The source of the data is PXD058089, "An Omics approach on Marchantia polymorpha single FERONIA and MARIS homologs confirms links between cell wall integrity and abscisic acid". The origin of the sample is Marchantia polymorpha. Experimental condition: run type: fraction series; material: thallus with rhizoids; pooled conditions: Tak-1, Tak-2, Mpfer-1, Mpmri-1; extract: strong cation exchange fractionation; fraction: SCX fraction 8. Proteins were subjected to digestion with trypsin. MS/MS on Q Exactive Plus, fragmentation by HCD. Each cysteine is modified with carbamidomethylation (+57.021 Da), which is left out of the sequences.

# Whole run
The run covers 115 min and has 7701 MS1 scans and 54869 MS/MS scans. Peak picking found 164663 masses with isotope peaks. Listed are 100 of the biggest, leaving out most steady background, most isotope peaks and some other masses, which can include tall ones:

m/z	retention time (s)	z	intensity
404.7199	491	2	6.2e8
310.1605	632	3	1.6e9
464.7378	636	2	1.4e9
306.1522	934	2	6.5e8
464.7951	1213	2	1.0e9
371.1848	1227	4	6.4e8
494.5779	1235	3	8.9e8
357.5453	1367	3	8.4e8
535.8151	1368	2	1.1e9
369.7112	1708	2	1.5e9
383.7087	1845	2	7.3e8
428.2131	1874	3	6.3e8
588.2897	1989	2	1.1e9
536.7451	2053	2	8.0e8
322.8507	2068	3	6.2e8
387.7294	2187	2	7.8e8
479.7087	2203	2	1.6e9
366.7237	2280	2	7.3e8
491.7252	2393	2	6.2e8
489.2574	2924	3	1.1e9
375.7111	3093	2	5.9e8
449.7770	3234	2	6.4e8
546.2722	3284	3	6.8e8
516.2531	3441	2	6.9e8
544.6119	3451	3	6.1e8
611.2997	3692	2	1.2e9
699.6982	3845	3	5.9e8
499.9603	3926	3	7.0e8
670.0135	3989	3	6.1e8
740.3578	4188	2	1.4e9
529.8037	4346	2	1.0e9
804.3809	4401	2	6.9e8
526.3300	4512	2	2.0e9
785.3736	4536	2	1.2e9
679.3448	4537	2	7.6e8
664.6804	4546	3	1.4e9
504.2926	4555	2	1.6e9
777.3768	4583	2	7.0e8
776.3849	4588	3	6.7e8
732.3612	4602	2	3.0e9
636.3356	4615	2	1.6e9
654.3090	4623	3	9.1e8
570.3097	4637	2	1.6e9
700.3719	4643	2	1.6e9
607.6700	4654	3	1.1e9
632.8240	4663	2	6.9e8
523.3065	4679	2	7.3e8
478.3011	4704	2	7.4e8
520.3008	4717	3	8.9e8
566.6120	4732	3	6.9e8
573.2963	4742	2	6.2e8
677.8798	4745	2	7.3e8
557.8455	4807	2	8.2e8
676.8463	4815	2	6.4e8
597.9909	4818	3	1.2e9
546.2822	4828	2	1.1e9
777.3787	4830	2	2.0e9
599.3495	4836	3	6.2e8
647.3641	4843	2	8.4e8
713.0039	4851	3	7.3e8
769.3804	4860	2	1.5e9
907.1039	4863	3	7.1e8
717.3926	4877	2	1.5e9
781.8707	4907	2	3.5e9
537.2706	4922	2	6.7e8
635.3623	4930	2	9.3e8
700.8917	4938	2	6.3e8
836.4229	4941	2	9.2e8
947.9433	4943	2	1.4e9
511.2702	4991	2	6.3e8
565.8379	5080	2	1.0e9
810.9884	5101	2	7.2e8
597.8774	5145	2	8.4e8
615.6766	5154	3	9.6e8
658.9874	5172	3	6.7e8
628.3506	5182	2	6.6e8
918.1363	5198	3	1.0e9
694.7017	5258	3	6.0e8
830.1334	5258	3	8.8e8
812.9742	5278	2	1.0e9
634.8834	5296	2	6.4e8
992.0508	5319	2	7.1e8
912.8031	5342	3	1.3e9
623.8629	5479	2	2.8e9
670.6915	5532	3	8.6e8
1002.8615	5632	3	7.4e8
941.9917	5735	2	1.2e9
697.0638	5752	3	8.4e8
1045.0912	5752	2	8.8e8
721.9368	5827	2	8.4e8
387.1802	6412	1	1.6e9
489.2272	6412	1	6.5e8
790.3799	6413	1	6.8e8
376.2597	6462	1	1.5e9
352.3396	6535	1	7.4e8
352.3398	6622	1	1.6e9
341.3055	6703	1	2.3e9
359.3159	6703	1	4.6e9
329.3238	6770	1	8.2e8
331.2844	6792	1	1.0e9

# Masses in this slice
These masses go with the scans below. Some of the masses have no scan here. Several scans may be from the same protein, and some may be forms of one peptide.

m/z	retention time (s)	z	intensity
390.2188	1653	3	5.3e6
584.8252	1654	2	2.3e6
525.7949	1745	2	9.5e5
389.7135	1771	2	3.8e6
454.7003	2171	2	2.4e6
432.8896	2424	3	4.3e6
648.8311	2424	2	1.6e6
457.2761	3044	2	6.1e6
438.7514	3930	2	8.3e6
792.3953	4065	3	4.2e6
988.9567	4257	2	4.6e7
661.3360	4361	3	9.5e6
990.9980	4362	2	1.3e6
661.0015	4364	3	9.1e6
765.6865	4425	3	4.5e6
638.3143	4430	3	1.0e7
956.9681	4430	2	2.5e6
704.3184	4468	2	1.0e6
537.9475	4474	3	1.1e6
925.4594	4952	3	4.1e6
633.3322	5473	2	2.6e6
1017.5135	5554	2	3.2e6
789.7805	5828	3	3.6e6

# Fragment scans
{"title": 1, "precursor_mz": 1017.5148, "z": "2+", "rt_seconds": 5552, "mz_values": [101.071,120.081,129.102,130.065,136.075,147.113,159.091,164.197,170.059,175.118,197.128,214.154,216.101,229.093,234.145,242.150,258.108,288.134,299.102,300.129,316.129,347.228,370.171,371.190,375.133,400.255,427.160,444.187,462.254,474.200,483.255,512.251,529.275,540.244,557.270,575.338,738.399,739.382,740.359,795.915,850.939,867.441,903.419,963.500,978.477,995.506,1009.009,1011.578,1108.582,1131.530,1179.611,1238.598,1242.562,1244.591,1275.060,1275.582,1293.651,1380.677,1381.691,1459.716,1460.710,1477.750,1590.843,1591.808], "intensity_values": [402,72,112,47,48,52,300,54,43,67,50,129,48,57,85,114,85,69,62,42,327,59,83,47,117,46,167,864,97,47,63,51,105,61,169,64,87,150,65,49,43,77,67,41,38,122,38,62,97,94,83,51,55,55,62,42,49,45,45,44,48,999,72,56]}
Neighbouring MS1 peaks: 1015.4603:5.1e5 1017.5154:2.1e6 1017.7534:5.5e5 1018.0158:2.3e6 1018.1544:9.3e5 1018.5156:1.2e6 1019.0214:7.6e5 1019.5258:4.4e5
Top hit: WEQLPSNAIQEYLDLSK (0.99)
Source protein: t-SNARE coiled-coil homology domain-containing protein (AXG93_4625s1030, A0A176VTC6)
Ions assigned:
* 1477.750 = y13
* 444.187 = b3
* 101.071 = immonium Q
* 316.129 = b2
* 159.091 = immonium W
* 557.270 = b4
* 427.160 = b3-NH3
* 739.382 = y13++
* 214.154 = internal QL-CO
* 995.506 = y8
* 242.150 = internal QL
* 129.102 = y1-H2O
* 529.275 = a4
* 462.254 = y4
* 1108.582 = y9
* 738.399 = y6
* 234.145 = y2
* 258.108 = internal EQ
* 1179.611 = y10
* 370.171 = internal PSNA
* 867.441 = y7
* 1590.843 = y14
* 288.134 = a2
* 575.338 = y5
* 483.255 = internal PSNAI
* 540.244 = b4-NH3
* 347.228 = y3
* 147.113 = y1
* 1293.651 = y11
* 795.915 = y14++
* 136.075 = immonium Y
* 1460.710 = y13-NH3
* 371.190 = internal EQL
* 1381.691 = y12 isotope
* 1380.677 = y12
* 1459.716 = y13-H2O
* 850.939 = y15-H2O++
* 1009.009 = precursor-NH3++
* 978.477 = y8-NH3

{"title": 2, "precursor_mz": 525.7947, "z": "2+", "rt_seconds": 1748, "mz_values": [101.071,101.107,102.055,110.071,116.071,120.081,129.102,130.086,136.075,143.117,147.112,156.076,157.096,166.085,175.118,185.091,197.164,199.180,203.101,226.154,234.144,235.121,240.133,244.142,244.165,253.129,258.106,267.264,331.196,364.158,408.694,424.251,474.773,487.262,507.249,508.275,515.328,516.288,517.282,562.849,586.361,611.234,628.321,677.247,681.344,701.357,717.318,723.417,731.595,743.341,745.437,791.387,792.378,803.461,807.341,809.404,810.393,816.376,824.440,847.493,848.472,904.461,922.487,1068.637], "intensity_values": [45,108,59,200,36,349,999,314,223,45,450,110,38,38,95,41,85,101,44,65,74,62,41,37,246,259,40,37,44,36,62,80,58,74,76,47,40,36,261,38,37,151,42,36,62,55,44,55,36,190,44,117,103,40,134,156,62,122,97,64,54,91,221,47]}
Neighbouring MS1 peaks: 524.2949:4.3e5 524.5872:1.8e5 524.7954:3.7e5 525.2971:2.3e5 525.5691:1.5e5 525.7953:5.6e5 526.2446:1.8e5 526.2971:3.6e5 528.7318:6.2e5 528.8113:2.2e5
Top hit: KIQEEYLK (0.95)
Source protein: HTH TFE/IIEalpha-type domain-containing protein (AXG93_3891s1170, A0A176WMA8)
Ions assigned:
* 129.102 = y1-H2O
* 147.112 = y1
* 130.086 = y1-NH3
* 517.282 = precursor-NH3++
* 136.075 = immonium Y
* 922.487 = y7
* 809.404 = y6
* 791.387 = b6
* 101.107 = a1
* 792.378 = y6-NH3
* 904.461 = b7
* 681.344 = y5
* 102.055 = immonium E
* 101.071 = immonium Q
* 628.321 = b5

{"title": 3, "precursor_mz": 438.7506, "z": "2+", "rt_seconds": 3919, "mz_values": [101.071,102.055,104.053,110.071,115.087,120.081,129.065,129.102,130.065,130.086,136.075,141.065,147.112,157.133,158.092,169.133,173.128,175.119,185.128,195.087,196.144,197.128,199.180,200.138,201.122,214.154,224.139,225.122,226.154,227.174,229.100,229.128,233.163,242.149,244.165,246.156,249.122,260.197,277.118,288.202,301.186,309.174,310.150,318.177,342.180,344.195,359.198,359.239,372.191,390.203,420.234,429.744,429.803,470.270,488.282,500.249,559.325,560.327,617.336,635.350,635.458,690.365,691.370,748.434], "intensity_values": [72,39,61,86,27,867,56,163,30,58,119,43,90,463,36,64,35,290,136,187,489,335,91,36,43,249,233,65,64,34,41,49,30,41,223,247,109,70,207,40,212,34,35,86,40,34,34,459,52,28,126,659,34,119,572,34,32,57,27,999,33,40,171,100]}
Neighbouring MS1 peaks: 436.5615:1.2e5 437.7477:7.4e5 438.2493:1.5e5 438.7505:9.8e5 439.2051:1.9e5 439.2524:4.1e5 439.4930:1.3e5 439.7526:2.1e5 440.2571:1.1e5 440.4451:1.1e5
Top hit: QLFELAR (0.99)
Source protein: histidine--tRNA ligase (Mp_3g01430, A0AAF6AWB2)
Ions assigned:
* 635.350 = y5
* 120.081 = immonium F
* 429.744 = precursor-H2O++
* 488.282 = y4
* 157.133 = internal LA-CO
* 359.239 = y3
* 175.119 = y1
* 214.154 = a2
* 246.156 = y2
* 224.139 = b2-H2O
* 277.118 = internal FE
* 185.128 = internal LA
* 470.270 = y4-H2O
* 249.122 = internal FE-CO
* 748.434 = y6
* 318.177 = y5++
* 101.071 = a1
* 225.122 = b2-NH3
* 372.191 = b3-NH3
* 229.128 = y2-NH3
* 242.149 = b2
* 102.055 = immonium E
* 158.092 = y1-NH3
* 500.249 = b4-H2O
* 309.174 = y5-H2O++
* 390.203 = internal LFE
* 617.336 = y5-H2O

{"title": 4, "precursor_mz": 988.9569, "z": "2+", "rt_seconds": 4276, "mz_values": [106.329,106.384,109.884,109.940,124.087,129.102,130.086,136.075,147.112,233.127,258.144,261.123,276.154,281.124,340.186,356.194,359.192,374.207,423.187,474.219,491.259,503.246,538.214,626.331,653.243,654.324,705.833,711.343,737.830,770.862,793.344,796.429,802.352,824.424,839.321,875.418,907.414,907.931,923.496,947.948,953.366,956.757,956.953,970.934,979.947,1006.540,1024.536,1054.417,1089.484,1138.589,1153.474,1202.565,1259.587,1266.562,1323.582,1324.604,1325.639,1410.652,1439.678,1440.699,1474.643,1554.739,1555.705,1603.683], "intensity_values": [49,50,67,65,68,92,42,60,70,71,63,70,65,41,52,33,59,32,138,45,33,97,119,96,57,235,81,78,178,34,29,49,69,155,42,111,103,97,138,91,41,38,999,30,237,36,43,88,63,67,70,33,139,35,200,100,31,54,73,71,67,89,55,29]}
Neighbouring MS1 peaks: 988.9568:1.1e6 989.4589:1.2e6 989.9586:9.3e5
Top hit: unidentified

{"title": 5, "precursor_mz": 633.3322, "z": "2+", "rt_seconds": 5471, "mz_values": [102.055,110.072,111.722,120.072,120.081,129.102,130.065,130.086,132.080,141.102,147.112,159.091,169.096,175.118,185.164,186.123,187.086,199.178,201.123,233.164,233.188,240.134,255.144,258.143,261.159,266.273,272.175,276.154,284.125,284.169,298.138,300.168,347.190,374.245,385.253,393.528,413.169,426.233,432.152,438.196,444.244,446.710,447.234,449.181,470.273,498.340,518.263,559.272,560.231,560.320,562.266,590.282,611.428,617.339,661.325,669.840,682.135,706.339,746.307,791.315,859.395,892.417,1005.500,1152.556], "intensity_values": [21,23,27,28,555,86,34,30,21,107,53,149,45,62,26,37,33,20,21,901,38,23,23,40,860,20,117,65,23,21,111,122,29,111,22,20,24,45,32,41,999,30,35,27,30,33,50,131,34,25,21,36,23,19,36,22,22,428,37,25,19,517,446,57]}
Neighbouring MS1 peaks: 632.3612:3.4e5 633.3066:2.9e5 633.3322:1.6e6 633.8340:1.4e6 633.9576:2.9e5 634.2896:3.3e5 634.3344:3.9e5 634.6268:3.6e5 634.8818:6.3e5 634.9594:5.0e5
Top hit: IFLWFDPAEK (0.99)
Source protein: GH16 domain-containing protein (AXG93_2022s1040, A0A176VYS8)
Ions assigned:
* 444.244 = y4
* 233.164 = a2
* 261.159 = b2
* 120.081 = immonium F
* 892.417 = y7
* 1005.500 = y8
* 706.339 = y6
* 159.091 = immonium W
* 559.272 = y5
* 300.168 = internal LW
* 272.175 = internal LW-CO
* 374.245 = b3
* 298.138 = internal PAE
* 141.102 = internal PA-CO
* 129.102 = y1-H2O
* 276.154 = y2
* 147.112 = y1
* 169.096 = internal PA
* 426.233 = y4-H2O
* 438.196 = y7-NH3++
* 258.143 = y2-H2O
* 447.234 = internal FLW
* 446.710 = y7++
* 130.086 = y1-NH3
* 347.190 = y3
* 449.181 = internal WFD
* 560.320 = b4
* 284.125 = internal DPA
* 102.055 = immonium E
* 562.266 = internal LWFD

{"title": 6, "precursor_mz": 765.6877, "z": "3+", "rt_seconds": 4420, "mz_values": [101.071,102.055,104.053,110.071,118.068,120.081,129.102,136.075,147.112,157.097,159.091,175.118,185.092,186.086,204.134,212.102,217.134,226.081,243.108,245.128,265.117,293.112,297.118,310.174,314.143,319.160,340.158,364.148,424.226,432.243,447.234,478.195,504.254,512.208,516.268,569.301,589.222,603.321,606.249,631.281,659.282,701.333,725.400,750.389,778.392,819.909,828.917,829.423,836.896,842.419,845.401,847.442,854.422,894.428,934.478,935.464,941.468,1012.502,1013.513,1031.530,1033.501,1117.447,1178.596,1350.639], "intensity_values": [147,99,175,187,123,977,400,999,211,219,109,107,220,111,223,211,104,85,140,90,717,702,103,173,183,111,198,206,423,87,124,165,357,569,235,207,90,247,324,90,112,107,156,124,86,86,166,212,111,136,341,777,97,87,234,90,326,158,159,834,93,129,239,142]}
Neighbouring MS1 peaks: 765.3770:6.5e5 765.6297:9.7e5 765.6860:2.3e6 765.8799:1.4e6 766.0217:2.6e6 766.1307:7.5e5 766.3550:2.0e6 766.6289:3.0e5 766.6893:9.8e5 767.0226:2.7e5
Top hit: YEANQPNQGDFPSPFVGHYK (0.99)
Source protein: GOLD domain-containing protein (Mp_6g20520, A0AAF6BU73)
Ions assigned:
* 136.075 = immonium Y
* 120.081 = immonium F
* 1031.530 = y9
* 847.442 = y7
* 265.117 = a2
* 293.112 = b2
* 512.208 = internal PNQGD
* 424.226 = y7++
* 129.102 = y1-H2O
* 504.254 = y4
* 845.401 = y15++
* 606.249 = b5
* 603.321 = y5
* 1178.596 = y10
* 516.268 = y9++
* 934.478 = y8
* 185.092 = internal PS
* 157.097 = internal VG
* 147.112 = y1
* 212.102 = internal PN
* 364.148 = b3
* 340.158 = internal NQP
* 110.071 = immonium H
* 314.143 = internal ANQ
* 310.174 = y2
* 478.195 = b4
* 1013.513 = y9-H2O
* 101.071 = immonium Q
* 1350.639 = y12
* 243.108 = internal NQ
* 1117.447 = b10
* 447.234 = y3
* 750.389 = y6
* 836.896 = y15-NH3++
* 186.086 = internal AN
* 217.134 = internal FP-CO
* 102.055 = immonium E
* 245.128 = internal FP
* 589.222 = b5-NH3

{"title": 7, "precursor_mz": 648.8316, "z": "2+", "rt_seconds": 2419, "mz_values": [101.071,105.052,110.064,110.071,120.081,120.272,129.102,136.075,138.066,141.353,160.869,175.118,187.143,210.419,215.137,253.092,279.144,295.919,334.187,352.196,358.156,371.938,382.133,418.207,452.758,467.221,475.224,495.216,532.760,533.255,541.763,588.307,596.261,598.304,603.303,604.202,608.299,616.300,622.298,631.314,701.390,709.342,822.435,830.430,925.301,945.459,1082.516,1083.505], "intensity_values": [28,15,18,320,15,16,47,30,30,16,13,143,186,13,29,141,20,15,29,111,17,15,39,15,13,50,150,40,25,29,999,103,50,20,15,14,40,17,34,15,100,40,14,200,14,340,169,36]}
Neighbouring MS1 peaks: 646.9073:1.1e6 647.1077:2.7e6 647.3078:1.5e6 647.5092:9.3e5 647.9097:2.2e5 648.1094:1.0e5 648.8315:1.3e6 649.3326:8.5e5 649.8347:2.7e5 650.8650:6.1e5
Top hit: TIHDELIGQDR (0.99)
Source protein: t-SNARE coiled-coil homology domain-containing protein (AXG93_4625s1030, A0A176VTC6)
Ions assigned:
* 541.763 = y9++
* 945.459 = y8
* 110.071 = immonium H
* 830.430 = y7
* 187.143 = a2
* 1082.516 = y9
* 475.224 = y4
* 175.118 = y1
* 253.092 = internal HD
* 352.196 = b3
* 588.307 = y5
* 701.390 = y6
* 467.221 = b4
* 596.261 = b5
* 495.216 = internal IHDE
* 709.342 = b6
* 382.133 = internal HDE
* 215.137 = b2
* 334.187 = b3-H2O
* 101.071 = immonium Q
* 532.760 = y9-H2O++
* 598.304 = y10++
* 822.435 = b7

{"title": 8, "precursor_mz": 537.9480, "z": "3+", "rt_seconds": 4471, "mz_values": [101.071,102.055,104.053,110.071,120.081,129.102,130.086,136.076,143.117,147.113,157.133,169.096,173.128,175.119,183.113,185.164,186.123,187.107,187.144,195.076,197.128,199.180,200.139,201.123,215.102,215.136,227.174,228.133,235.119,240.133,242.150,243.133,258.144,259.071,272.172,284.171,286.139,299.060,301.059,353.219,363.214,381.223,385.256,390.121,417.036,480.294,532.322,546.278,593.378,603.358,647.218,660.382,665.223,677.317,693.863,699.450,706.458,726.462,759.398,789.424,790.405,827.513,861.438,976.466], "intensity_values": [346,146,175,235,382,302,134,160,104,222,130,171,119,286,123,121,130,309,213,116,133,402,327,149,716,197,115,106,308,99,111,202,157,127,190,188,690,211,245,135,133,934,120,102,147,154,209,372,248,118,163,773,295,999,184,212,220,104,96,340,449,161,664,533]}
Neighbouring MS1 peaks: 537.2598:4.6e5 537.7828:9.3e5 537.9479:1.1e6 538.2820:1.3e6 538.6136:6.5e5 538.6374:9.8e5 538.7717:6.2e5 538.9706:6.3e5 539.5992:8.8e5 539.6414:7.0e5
Top hit: QM[Oxidation]MEELQIIVPHK (0.70) / QMM[Oxidation]EELQIIVPHK (0.25)
Source protein: GOLD domain-containing protein (Mp_6g20520, A0AAF6BU73)
Ions assigned, taking the likeliest candidate:
* 381.223 = y3
* 101.071 = a1
* 129.102 = y1-H2O
* 665.223 = b5
* 593.378 = y5
* 110.071 = immonium H
* 147.113 = y1
* 706.458 = y6
* 284.171 = y2
* 104.053 = immonium M
* 647.218 = b5-H2O
* 480.294 = y4
* 102.055 = immonium E
* 130.086 = y1-NH3
* 363.214 = y3-H2O
* 259.071 = b2-NH3
* 603.358 = y10++
* 390.121 = b3-NH3

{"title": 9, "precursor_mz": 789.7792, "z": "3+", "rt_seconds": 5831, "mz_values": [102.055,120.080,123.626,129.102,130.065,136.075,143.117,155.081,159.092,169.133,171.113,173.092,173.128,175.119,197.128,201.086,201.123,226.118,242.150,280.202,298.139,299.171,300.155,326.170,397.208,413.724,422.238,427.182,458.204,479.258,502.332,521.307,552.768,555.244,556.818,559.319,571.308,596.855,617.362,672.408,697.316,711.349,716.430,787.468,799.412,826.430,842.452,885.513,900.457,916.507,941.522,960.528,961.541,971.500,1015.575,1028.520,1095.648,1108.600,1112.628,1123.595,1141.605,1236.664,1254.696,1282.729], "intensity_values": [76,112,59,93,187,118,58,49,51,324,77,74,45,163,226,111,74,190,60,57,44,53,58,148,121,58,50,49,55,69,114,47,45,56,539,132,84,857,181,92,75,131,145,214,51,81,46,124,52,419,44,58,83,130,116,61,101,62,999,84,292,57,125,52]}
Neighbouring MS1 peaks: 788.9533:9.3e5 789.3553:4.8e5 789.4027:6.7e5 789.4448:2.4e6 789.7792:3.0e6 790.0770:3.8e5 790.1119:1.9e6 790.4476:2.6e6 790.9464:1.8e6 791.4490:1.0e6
Top hit: AEVEKELTALGLPVEAVDTILR picked at isotope +1 (0.99)
Source protein: histidine--tRNA ligase (Mp_3g01430, A0AAF6AWB2)
Ions assigned:
* 1112.628 = y10
* 556.818 = y10++
* 916.507 = y8
* 169.133 = internal PV-CO
* 1141.605 = b11
* 197.128 = internal PV
* 787.468 = y7
* 617.362 = y5
* 175.119 = y1
* 326.170 = internal PVE
* 716.430 = y6
* 971.500 = b9
* 1254.696 = b12
* 397.208 = internal PVEA
* 1015.575 = y9
* 502.332 = y4
* 201.086 = b2
* 1123.595 = b11-H2O
* 571.308 = b11++
* 171.113 = internal LG
* 102.055 = immonium E
* 173.092 = a2
* 242.150 = internal ALG
* 300.155 = b3
* 143.117 = internal LG-CO
* 1282.729 = y12
* 900.457 = b8
* 799.412 = b7

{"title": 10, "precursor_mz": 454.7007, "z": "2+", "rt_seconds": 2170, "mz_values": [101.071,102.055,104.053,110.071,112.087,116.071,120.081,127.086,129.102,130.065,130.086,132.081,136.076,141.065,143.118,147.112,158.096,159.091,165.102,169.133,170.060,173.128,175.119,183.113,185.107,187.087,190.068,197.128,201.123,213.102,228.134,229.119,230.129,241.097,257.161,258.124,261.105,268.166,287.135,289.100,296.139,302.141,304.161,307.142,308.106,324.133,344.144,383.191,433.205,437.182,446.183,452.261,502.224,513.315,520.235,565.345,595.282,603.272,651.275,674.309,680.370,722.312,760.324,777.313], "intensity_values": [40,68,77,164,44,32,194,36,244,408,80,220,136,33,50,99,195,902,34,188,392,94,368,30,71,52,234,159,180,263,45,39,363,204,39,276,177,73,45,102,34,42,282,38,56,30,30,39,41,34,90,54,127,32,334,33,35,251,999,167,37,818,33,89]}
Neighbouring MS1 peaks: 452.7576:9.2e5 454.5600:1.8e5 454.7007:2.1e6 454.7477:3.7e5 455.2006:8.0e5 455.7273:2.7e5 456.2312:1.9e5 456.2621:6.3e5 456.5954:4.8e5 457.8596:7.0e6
Top hit: WAMSEER (0.99)
Source protein: Acyl-[acyl-carrier-protein] hydrolase (AXG93_4284s1070, A0A176VS64)
Ions assigned:
* 651.275 = y5
* 159.091 = immonium W
* 722.312 = y6
* 175.119 = y1
* 230.129 = a2
* 520.235 = y4
* 304.161 = y2
* 258.124 = b2
* 502.224 = y4-H2O
* 446.183 = precursor-NH3++
* 104.053 = immonium M
* 102.055 = immonium E
* 287.135 = y2-NH3
* 112.087 = immonium R-NH3
* 433.205 = y3

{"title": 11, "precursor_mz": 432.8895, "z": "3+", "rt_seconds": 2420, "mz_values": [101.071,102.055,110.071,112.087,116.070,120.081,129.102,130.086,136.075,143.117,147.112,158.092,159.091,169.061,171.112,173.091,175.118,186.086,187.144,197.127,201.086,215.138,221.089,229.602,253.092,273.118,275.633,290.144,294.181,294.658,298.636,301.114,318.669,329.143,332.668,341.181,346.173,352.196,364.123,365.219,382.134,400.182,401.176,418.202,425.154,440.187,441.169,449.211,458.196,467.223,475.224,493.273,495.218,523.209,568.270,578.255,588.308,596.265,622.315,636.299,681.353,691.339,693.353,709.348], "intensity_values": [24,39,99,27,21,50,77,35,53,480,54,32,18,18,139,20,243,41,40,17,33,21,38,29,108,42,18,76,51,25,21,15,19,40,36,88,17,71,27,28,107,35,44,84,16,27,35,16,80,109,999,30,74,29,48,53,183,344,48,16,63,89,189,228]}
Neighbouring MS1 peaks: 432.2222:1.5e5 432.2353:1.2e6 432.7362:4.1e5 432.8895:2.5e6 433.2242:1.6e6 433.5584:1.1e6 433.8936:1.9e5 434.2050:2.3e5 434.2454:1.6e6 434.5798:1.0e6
The same neutral mass as scan 7, at another charge and at about the same time. The peaks in common include scan 7's b2, b3, b4, b5, b6, y1, y4 and y5.
Top hit: TIHDELIGQDR (0.99)
Source protein: t-SNARE coiled-coil homology domain-containing protein (AXG93_4625s1030, A0A176VTC6)
Ions assigned:
* 475.224 = y4
* 143.117 = internal IG-CO
* 596.265 = b5
* 175.118 = y1
* 709.348 = b6
* 588.308 = y5
* 171.112 = internal IG
* 467.223 = b4
* 253.092 = internal HD
* 382.134 = internal HDE
* 110.071 = immonium H
* 691.339 = b6-H2O
* 418.202 = y3
* 458.196 = y4-NH3
* 290.144 = y2
* 495.218 = internal IHDE
* 352.196 = b3
* 681.353 = a6
* 578.255 = b5-H2O
* 568.270 = a5
* 401.176 = y3-NH3
* 273.118 = y2-NH3
* 186.086 = internal GQ
* 187.144 = a2
* 102.055 = immonium E
* 158.092 = y1-NH3
* 229.602 = y4-NH3++
* 112.087 = immonium R-NH3
* 364.123 = internal HDE-H2O
* 294.658 = y5++
* 101.071 = immonium Q
* 298.636 = b5++
* 215.138 = b2
* 197.127 = b2-H2O
* 346.173 = b6-H2O++
* 449.211 = b4-H2O
* 301.114 = internal GQD

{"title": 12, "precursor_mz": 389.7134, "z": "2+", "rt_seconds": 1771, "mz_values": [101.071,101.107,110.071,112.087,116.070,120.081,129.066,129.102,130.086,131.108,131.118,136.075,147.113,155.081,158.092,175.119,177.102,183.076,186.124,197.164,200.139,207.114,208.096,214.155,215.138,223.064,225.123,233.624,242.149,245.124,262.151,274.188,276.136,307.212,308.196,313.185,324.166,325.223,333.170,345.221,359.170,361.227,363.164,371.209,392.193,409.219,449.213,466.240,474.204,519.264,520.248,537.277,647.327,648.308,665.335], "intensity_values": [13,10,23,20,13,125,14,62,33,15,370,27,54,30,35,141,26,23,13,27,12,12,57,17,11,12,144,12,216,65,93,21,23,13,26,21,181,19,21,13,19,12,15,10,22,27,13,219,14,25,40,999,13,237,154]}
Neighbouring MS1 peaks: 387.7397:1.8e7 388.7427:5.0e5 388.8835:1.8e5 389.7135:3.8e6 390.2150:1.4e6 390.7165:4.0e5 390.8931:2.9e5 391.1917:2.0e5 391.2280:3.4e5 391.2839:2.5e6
Top hit: LQAGFSR (0.99)
Source protein: t-SNARE coiled-coil homology domain-containing protein (AXG93_4625s1030, A0A176VTC6)
Ions assigned:
* 537.277 = y5
* 648.308 = y6-NH3
* 466.240 = y4
* 242.149 = b2
* 324.166 = y6-H2O++
* 665.335 = y6
* 225.123 = b2-NH3
* 175.119 = y1
* 120.081 = immonium F
* 262.151 = y2
* 245.124 = y2-NH3
* 520.248 = y5-NH3
* 158.092 = y1-NH3
* 409.219 = y3
* 519.264 = y5-H2O
* 276.136 = internal AGF
* 392.193 = y3-NH3
* 333.170 = y6++
* 313.185 = b3
* 112.087 = immonium R-NH3
* 214.155 = a2
* 363.164 = internal AGFS
* 129.066 = internal AG
* 647.327 = y6-H2O
* 449.213 = y4-NH3
* 101.071 = immonium Q
* 233.624 = y4++

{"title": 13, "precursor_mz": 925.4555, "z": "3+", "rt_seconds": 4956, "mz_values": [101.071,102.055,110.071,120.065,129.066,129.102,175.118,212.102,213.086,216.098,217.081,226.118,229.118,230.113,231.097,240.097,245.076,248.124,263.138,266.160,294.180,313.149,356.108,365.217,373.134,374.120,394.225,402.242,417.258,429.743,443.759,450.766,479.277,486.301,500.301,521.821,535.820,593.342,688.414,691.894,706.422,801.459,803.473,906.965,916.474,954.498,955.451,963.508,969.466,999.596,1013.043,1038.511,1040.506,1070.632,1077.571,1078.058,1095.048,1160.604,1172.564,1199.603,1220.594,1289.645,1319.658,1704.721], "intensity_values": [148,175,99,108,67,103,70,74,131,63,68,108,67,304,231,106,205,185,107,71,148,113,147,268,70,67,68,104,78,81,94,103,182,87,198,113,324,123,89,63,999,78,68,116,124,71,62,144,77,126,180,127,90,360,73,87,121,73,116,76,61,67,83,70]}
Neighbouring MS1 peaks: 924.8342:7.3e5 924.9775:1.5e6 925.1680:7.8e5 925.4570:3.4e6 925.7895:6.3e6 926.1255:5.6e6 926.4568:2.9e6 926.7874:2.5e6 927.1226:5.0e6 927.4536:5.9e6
Top hit: HKLDVIPPVAPQSPDMSLVEEDEQT (0.99)
Source protein: GOLD domain-containing protein (Mp_6g20520, A0AAF6BU73)
Ions assigned:
* 706.422 = b6
* 1070.632 = b10
* 535.820 = b10++
* 230.113 = y2-H2O
* 365.217 = internal PPVA
* 231.097 = y2-NH3
* 245.076 = internal ED
* 500.301 = b9++
* 248.124 = y2
* 1013.043 = b19++
* 102.055 = y1-H2O
* 294.180 = internal PPV
* 101.071 = immonium Q
* 356.108 = internal EED-H2O
* 963.508 = b18++
* 213.086 = internal PD
* 999.596 = b9
* 593.342 = b5
* 906.965 = b17++
* 313.149 = internal PQS
* 120.065 = y1
* 226.118 = internal PQ
* 402.242 = b7++
* 450.766 = b8++
* 110.071 = immonium H
* 688.414 = b6-H2O
* 1199.603 = b22++
* 1077.571 = b20++
* 954.498 = b18-H2O++
* 266.160 = b2
* 1704.721 = y15
* 373.134 = internal DEQ
* 217.081 = internal ED-CO
* 803.473 = b7
* 374.120 = internal EED
* 229.118 = internal LD
* 691.894 = b13++
* 216.098 = internal QS

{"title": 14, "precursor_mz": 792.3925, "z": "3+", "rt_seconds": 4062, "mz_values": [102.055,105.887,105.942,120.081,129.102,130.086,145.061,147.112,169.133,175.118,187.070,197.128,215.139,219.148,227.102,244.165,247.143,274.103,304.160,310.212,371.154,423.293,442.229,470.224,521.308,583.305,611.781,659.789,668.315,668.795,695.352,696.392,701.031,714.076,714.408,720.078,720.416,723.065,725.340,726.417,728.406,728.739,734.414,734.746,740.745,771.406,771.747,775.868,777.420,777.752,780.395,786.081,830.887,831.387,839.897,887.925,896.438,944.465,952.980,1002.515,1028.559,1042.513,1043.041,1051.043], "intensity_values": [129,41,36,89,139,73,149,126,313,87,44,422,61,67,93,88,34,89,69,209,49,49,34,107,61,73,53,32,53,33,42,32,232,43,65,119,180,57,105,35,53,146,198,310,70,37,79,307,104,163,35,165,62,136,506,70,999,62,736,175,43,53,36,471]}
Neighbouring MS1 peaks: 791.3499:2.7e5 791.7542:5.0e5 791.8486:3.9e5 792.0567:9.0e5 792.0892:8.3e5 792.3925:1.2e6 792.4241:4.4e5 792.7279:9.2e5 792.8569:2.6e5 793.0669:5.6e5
Top hit: SGEPVILQTNIYANGNGGREER picked at isotope +1 (0.90)
Source protein: GH16 domain-containing protein (AXG93_2022s1040, A0A176VYS8)
Ions assigned:
* 896.438 = y16++
* 952.980 = y17++
* 839.897 = y15++
* 1051.043 = y19++
* 197.128 = internal PV
* 169.133 = internal PV-CO
* 775.868 = y14++
* 701.031 = y19+++
* 310.212 = internal PVI
* 1002.515 = y18++
* 145.061 = b2
* 831.387 = y15-NH3++
* 102.055 = immonium E
* 470.224 = b5
* 725.340 = y13++
* 227.102 = internal EP
* 274.103 = b3
* 175.118 = y1
* 583.305 = b6
* 887.925 = y16-NH3++
* 304.160 = y2
* 830.887 = y15-H2O++
* 944.465 = y17-NH3++
* 611.781 = y11++
* 423.293 = internal PVIL
* 371.154 = b4
* 187.070 = internal GE
* 442.229 = a5
* 696.392 = b7

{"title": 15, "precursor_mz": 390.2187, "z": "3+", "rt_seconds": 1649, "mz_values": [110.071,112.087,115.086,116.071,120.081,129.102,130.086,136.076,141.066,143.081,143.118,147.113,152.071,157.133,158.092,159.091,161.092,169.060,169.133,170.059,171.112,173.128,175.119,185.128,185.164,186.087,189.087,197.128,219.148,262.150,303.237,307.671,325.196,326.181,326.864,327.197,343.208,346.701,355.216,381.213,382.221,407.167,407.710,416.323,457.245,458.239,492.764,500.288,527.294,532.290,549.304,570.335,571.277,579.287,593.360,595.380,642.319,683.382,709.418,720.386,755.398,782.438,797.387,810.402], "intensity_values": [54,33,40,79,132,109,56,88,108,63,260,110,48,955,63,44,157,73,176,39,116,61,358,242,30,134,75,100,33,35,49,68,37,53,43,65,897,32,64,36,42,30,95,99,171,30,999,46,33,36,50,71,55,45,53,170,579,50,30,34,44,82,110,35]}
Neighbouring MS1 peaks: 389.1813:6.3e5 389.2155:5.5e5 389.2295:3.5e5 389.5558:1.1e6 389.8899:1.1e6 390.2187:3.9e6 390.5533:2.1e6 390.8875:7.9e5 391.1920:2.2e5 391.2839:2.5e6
Top hit: AIAVAERDPAR (0.99)
Source protein: t-SNARE coiled-coil homology domain-containing protein (AXG93_4625s1030, A0A176VTC6)
Ions assigned:
* 492.764 = y9++
* 157.133 = a2
* 343.208 = y3
* 175.119 = y1
* 143.118 = internal AV-CO
* 185.128 = b2
* 457.245 = y8++
* 171.112 = internal AV
* 797.387 = y7-NH3
* 407.710 = y7++
* 307.671 = y5++
* 158.092 = y1-NH3
* 326.181 = y3-NH3
* 549.304 = y10++
* 325.196 = y3-H2O
* 112.087 = immonium R-NH3
* 458.239 = y4

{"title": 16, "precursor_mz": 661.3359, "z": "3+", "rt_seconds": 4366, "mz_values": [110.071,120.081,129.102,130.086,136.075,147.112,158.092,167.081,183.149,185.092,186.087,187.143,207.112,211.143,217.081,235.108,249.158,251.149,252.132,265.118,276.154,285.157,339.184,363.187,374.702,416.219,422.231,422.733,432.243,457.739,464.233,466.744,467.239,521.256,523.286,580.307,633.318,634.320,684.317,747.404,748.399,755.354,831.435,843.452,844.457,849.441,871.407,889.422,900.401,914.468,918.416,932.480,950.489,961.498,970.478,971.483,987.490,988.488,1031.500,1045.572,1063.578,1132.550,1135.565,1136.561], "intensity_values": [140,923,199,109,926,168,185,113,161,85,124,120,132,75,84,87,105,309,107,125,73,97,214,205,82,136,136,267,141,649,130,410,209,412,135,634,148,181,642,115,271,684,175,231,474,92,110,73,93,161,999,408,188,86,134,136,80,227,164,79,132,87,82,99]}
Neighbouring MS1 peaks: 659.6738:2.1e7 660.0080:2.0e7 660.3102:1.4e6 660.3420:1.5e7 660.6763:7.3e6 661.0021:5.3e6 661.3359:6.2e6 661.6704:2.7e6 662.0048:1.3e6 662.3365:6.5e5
Top hit: LHSELPATTLYAYGTSEK picked at isotope +1 (0.99)
Source protein: Plastocyanin-like domain-containing protein (AXG93_2506s1070, A0A176VXY4)
Ions assigned:
* 918.416 = y8
* 136.075 = immonium Y
* 755.354 = y7
* 684.317 = y6
* 580.307 = b5
* 521.256 = y5
* 466.744 = b9-H2O++
* 932.480 = b9-H2O
* 251.149 = b2
* 748.399 = b7
* 339.184 = b6++
* 363.187 = y3
* 129.102 = y1-H2O
* 950.489 = b9
* 831.435 = b8-H2O
* 147.112 = y1
* 1031.500 = y9
* 183.149 = internal LP-CO
* 110.071 = immonium H
* 416.219 = b8-H2O++
* 523.286 = b10-H2O++
* 1063.578 = b10
* 207.112 = internal YA-CO
* 464.233 = y4
* 130.086 = y1-NH3
* 900.401 = y8-H2O
* 849.441 = b8
* 1132.550 = y10
* 235.108 = internal YA
* 217.081 = internal SE
* 374.702 = b7++
* 1045.572 = b10-H2O
* 211.143 = internal LP
* 276.154 = y2

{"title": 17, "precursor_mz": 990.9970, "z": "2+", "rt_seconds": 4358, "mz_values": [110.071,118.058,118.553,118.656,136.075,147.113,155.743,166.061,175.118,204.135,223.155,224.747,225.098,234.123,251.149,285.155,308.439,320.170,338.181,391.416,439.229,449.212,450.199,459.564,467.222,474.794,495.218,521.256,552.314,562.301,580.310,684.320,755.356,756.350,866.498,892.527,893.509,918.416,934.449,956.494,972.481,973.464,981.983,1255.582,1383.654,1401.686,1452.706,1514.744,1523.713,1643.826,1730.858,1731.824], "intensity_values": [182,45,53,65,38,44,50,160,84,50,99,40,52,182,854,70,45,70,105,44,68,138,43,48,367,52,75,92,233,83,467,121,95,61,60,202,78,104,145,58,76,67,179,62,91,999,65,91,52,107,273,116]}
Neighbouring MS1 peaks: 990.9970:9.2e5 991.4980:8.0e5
Top hit: LHSELPATTLYAYGTSEK (0.99)
Source protein: Plastocyanin-like domain-containing protein (AXG93_2506s1070, A0A176VXY4)
Ions assigned:
* 1401.686 = y13
* 251.149 = b2
* 580.310 = b5
* 467.222 = b4
* 1730.858 = y16
* 552.314 = a5
* 110.071 = immonium H
* 981.983 = precursor-H2O++
* 934.449 = y17++
* 449.212 = b4-H2O
* 684.320 = y6
* 1643.826 = y15
* 338.181 = b3
* 918.416 = y8
* 223.155 = a2
* 755.356 = y7
* 521.256 = y5
* 1383.654 = y13-H2O
* 1514.744 = y14
* 562.301 = b5-H2O
* 320.170 = b3-H2O
* 439.229 = a4
* 225.098 = internal HS
* 147.113 = y1
* 136.075 = immonium Y

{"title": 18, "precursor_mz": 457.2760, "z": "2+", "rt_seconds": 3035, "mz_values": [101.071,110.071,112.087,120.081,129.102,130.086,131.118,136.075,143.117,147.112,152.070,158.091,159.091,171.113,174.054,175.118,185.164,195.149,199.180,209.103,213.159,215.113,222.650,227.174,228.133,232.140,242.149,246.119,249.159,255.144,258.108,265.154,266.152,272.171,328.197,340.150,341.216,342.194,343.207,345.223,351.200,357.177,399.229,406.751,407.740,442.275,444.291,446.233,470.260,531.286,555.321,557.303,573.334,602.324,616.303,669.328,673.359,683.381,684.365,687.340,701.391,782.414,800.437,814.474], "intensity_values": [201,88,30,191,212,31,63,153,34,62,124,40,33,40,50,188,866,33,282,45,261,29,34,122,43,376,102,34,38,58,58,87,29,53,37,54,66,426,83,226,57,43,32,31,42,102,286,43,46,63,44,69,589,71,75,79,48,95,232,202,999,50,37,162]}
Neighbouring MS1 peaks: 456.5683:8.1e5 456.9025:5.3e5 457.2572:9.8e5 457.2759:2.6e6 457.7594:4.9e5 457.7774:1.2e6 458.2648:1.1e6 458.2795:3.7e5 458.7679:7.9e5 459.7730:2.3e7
Top hit: VLQEVLGR (0.99)
Source protein: histidine--tRNA ligase (Mp_3g01430, A0AAF6AWB2)
Ions assigned:
* 701.391 = y6
* 185.164 = a2
* 573.334 = y5
* 342.194 = y6-H2O++
* 232.140 = y2
* 444.291 = y4
* 213.159 = b2
* 684.365 = y6-NH3
* 345.223 = y3
* 101.071 = immonium Q
* 175.118 = y1
* 814.474 = y7
* 242.149 = internal LQ
* 683.381 = y6-H2O
* 341.216 = b3
* 258.108 = internal QE
* 351.200 = y6++
* 470.260 = b4
* 555.321 = y5-H2O
* 357.177 = internal QEV
* 407.740 = y7++
* 158.091 = y1-NH3
* 171.113 = internal LG
* 328.197 = y3-NH3
* 143.117 = internal LG-CO
* 222.650 = y4++
* 195.149 = b2-H2O
* 399.229 = y7-NH3++
* 112.087 = immonium R-NH3
* 215.113 = y2-NH3

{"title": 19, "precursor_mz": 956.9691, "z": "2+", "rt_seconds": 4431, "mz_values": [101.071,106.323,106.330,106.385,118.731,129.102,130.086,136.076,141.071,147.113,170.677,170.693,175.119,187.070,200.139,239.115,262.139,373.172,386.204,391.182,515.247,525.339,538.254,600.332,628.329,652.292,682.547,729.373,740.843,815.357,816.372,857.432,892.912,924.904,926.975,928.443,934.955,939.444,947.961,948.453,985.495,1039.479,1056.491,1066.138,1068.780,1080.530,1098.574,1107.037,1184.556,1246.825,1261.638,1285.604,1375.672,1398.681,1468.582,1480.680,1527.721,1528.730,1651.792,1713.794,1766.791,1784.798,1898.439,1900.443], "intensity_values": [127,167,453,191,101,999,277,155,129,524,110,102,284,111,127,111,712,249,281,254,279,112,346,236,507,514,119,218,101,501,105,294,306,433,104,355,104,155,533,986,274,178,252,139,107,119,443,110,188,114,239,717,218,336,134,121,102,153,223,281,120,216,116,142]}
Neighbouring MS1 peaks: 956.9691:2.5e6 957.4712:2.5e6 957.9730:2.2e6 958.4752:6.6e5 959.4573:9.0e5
Top hit: KAGEEITQQLYNFEDK (0.99)
Source protein: histidine--tRNA ligase (Mp_3g01430, A0AAF6AWB2)
Ions assigned:
* 129.102 = y1-H2O
* 948.453 = precursor-NH3++
* 1285.604 = y10
* 262.139 = y2
* 947.961 = precursor-H2O++
* 147.113 = y1
* 652.292 = y5
* 628.329 = b6
* 815.357 = y6
* 1098.574 = b10
* 928.443 = y7
* 538.254 = y4
* 1398.681 = y11
* 892.912 = y15++
* 857.432 = b8
* 386.204 = b4
* 1713.794 = y14
* 515.247 = b5
* 130.086 = y1-NH3
* 985.495 = b9
* 391.182 = y3
* 1056.491 = y8
* 373.172 = y3-H2O
* 1261.638 = b11
* 600.332 = a6
* 1651.792 = b14
* 729.373 = b7
* 1375.672 = b12
* 1184.556 = y9
* 1039.479 = y8-NH3
* 136.076 = immonium Y
* 1528.730 = y12 isotope
* 200.139 = b2
* 101.071 = immonium Q
* 1766.791 = b15
* 187.070 = internal GE
* 1527.721 = y12

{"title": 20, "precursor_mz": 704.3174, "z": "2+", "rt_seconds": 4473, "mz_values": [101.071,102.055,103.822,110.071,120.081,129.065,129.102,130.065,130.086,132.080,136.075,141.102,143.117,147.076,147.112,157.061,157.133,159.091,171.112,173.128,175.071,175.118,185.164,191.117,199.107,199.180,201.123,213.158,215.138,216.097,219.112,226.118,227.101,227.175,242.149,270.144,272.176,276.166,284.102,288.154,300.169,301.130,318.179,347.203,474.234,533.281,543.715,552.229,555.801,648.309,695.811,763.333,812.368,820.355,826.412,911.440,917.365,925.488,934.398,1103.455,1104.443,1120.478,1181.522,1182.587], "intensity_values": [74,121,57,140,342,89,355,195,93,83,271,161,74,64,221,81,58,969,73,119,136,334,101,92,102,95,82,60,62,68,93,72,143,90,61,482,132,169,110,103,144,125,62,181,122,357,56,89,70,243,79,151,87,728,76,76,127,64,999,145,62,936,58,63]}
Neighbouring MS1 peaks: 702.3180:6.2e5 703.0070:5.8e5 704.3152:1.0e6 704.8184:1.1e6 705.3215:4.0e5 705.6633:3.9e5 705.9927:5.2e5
Top hit: SSIWNGDDWATR (0.99)
Source protein: GH16 domain-containing protein (AXG93_2022s1040, A0A176VYS8)
Ions assigned:
* 934.398 = y8
* 159.091 = immonium W
* 1120.478 = y9
* 820.355 = y7
* 270.144 = b3-H2O
* 533.281 = y4
* 175.118 = y1
* 648.309 = y5
* 347.203 = y3
* 276.166 = y2
* 763.333 = y6
* 1103.455 = y9-NH3
* 300.169 = internal IW
* 175.071 = b2
* 272.176 = internal IW-CO
* 917.365 = y8-NH3
* 301.130 = internal WN
* 474.234 = b4
* 173.128 = internal SI-CO
* 288.154 = b3
* 552.229 = y9-NH3++
* 201.123 = internal SI
* 157.061 = b2-H2O
* 147.076 = a2

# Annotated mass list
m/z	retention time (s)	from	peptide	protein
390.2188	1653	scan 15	AIAVAERDPAR	t-SNARE coiled-coil homology domain-containing protein (A0A176VTC6)
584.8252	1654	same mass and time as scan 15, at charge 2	AIAVAERDPAR	t-SNARE coiled-coil homology domain-containing protein (A0A176VTC6)
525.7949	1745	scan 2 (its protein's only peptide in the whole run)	KIQEEYLK	HTH TFE/IIEalpha-type domain-containing protein (A0A176WMA8) (rests on one peptide)
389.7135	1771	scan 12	LQAGFSR	t-SNARE coiled-coil homology domain-containing protein (A0A176VTC6)
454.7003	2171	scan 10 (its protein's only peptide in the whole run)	WAMSEER	Acyl-[acyl-carrier-protein] hydrolase (A0A176VS64) (rests on one peptide)
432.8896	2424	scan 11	TIHDELIGQDR	t-SNARE coiled-coil homology domain-containing protein (A0A176VTC6)
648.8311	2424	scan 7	TIHDELIGQDR	t-SNARE coiled-coil homology domain-containing protein (A0A176VTC6)
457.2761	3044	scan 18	VLQEVLGR	histidine--tRNA ligase (A0AAF6AWB2)
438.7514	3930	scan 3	QLFELAR	histidine--tRNA ligase (A0AAF6AWB2)
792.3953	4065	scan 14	SGEPVILQTNIYANGNGGREER picked at isotope +1	GH16 domain-containing protein (A0A176VYS8)
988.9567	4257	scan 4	unknown	-
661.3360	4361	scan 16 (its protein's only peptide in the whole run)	LHSELPATTLYAYGTSEK picked at isotope +1	Plastocyanin-like domain-containing protein (A0A176VXY4) (rests on one peptide)
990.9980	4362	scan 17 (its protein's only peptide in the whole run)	LHSELPATTLYAYGTSEK	Plastocyanin-like domain-containing protein (A0A176VXY4) (rests on one peptide)
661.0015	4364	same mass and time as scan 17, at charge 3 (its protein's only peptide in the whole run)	LHSELPATTLYAYGTSEK	Plastocyanin-like domain-containing protein (A0A176VXY4) (rests on one peptide)
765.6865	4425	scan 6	YEANQPNQGDFPSPFVGHYK	GOLD domain-containing protein (A0AAF6BU73)
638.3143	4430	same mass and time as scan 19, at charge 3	KAGEEITQQLYNFEDK	histidine--tRNA ligase (A0AAF6AWB2)
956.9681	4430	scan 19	KAGEEITQQLYNFEDK	histidine--tRNA ligase (A0AAF6AWB2)
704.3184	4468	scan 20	SSIWNGDDWATR	GH16 domain-containing protein (A0A176VYS8)
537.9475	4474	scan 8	QM[Oxidation]MEELQIIVPHK (site uncertain)	GOLD domain-containing protein (A0AAF6BU73)
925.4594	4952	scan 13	HKLDVIPPVAPQSPDMSLVEEDEQT	GOLD domain-containing protein (A0AAF6BU73)
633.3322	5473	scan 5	IFLWFDPAEK	GH16 domain-containing protein (A0A176VYS8)
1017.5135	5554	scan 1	WEQLPSNAIQEYLDLSK	t-SNARE coiled-coil homology domain-containing protein (A0A176VTC6)
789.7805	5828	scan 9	AEVEKELTALGLPVEAVDTILR picked at isotope +1	histidine--tRNA ligase (A0AAF6AWB2)

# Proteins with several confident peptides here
- Scans 1, 7, 11, 12 and 15: 4 peptides of t-SNARE coiled-coil homology domain-containing protein (AXG93_4625s1030, A0A176VTC6). These scans cover residues 21-44, 63-73 and 180-190 of its 254 residues.
- Scans 3, 9, 18 and 19: 4 peptides of histidine--tRNA ligase (Mp_3g01430, A0AAF6AWB2). These scans cover residues 156-171, 269-276, 300-321 and 347-353 of its 1857 residues.
- Scans 5, 14 and 20: 3 peptides of GH16 domain-containing protein (AXG93_2022s1040, A0A176VYS8). These scans cover residues 122-153 and 198-209 of its 307 residues.
- Scans 6, 8 and 13: 3 peptides of GOLD domain-containing protein (Mp_6g20520, A0AAF6BU73). These scans cover residues 57-69, 381-400 and 417-441 of its 441 residues.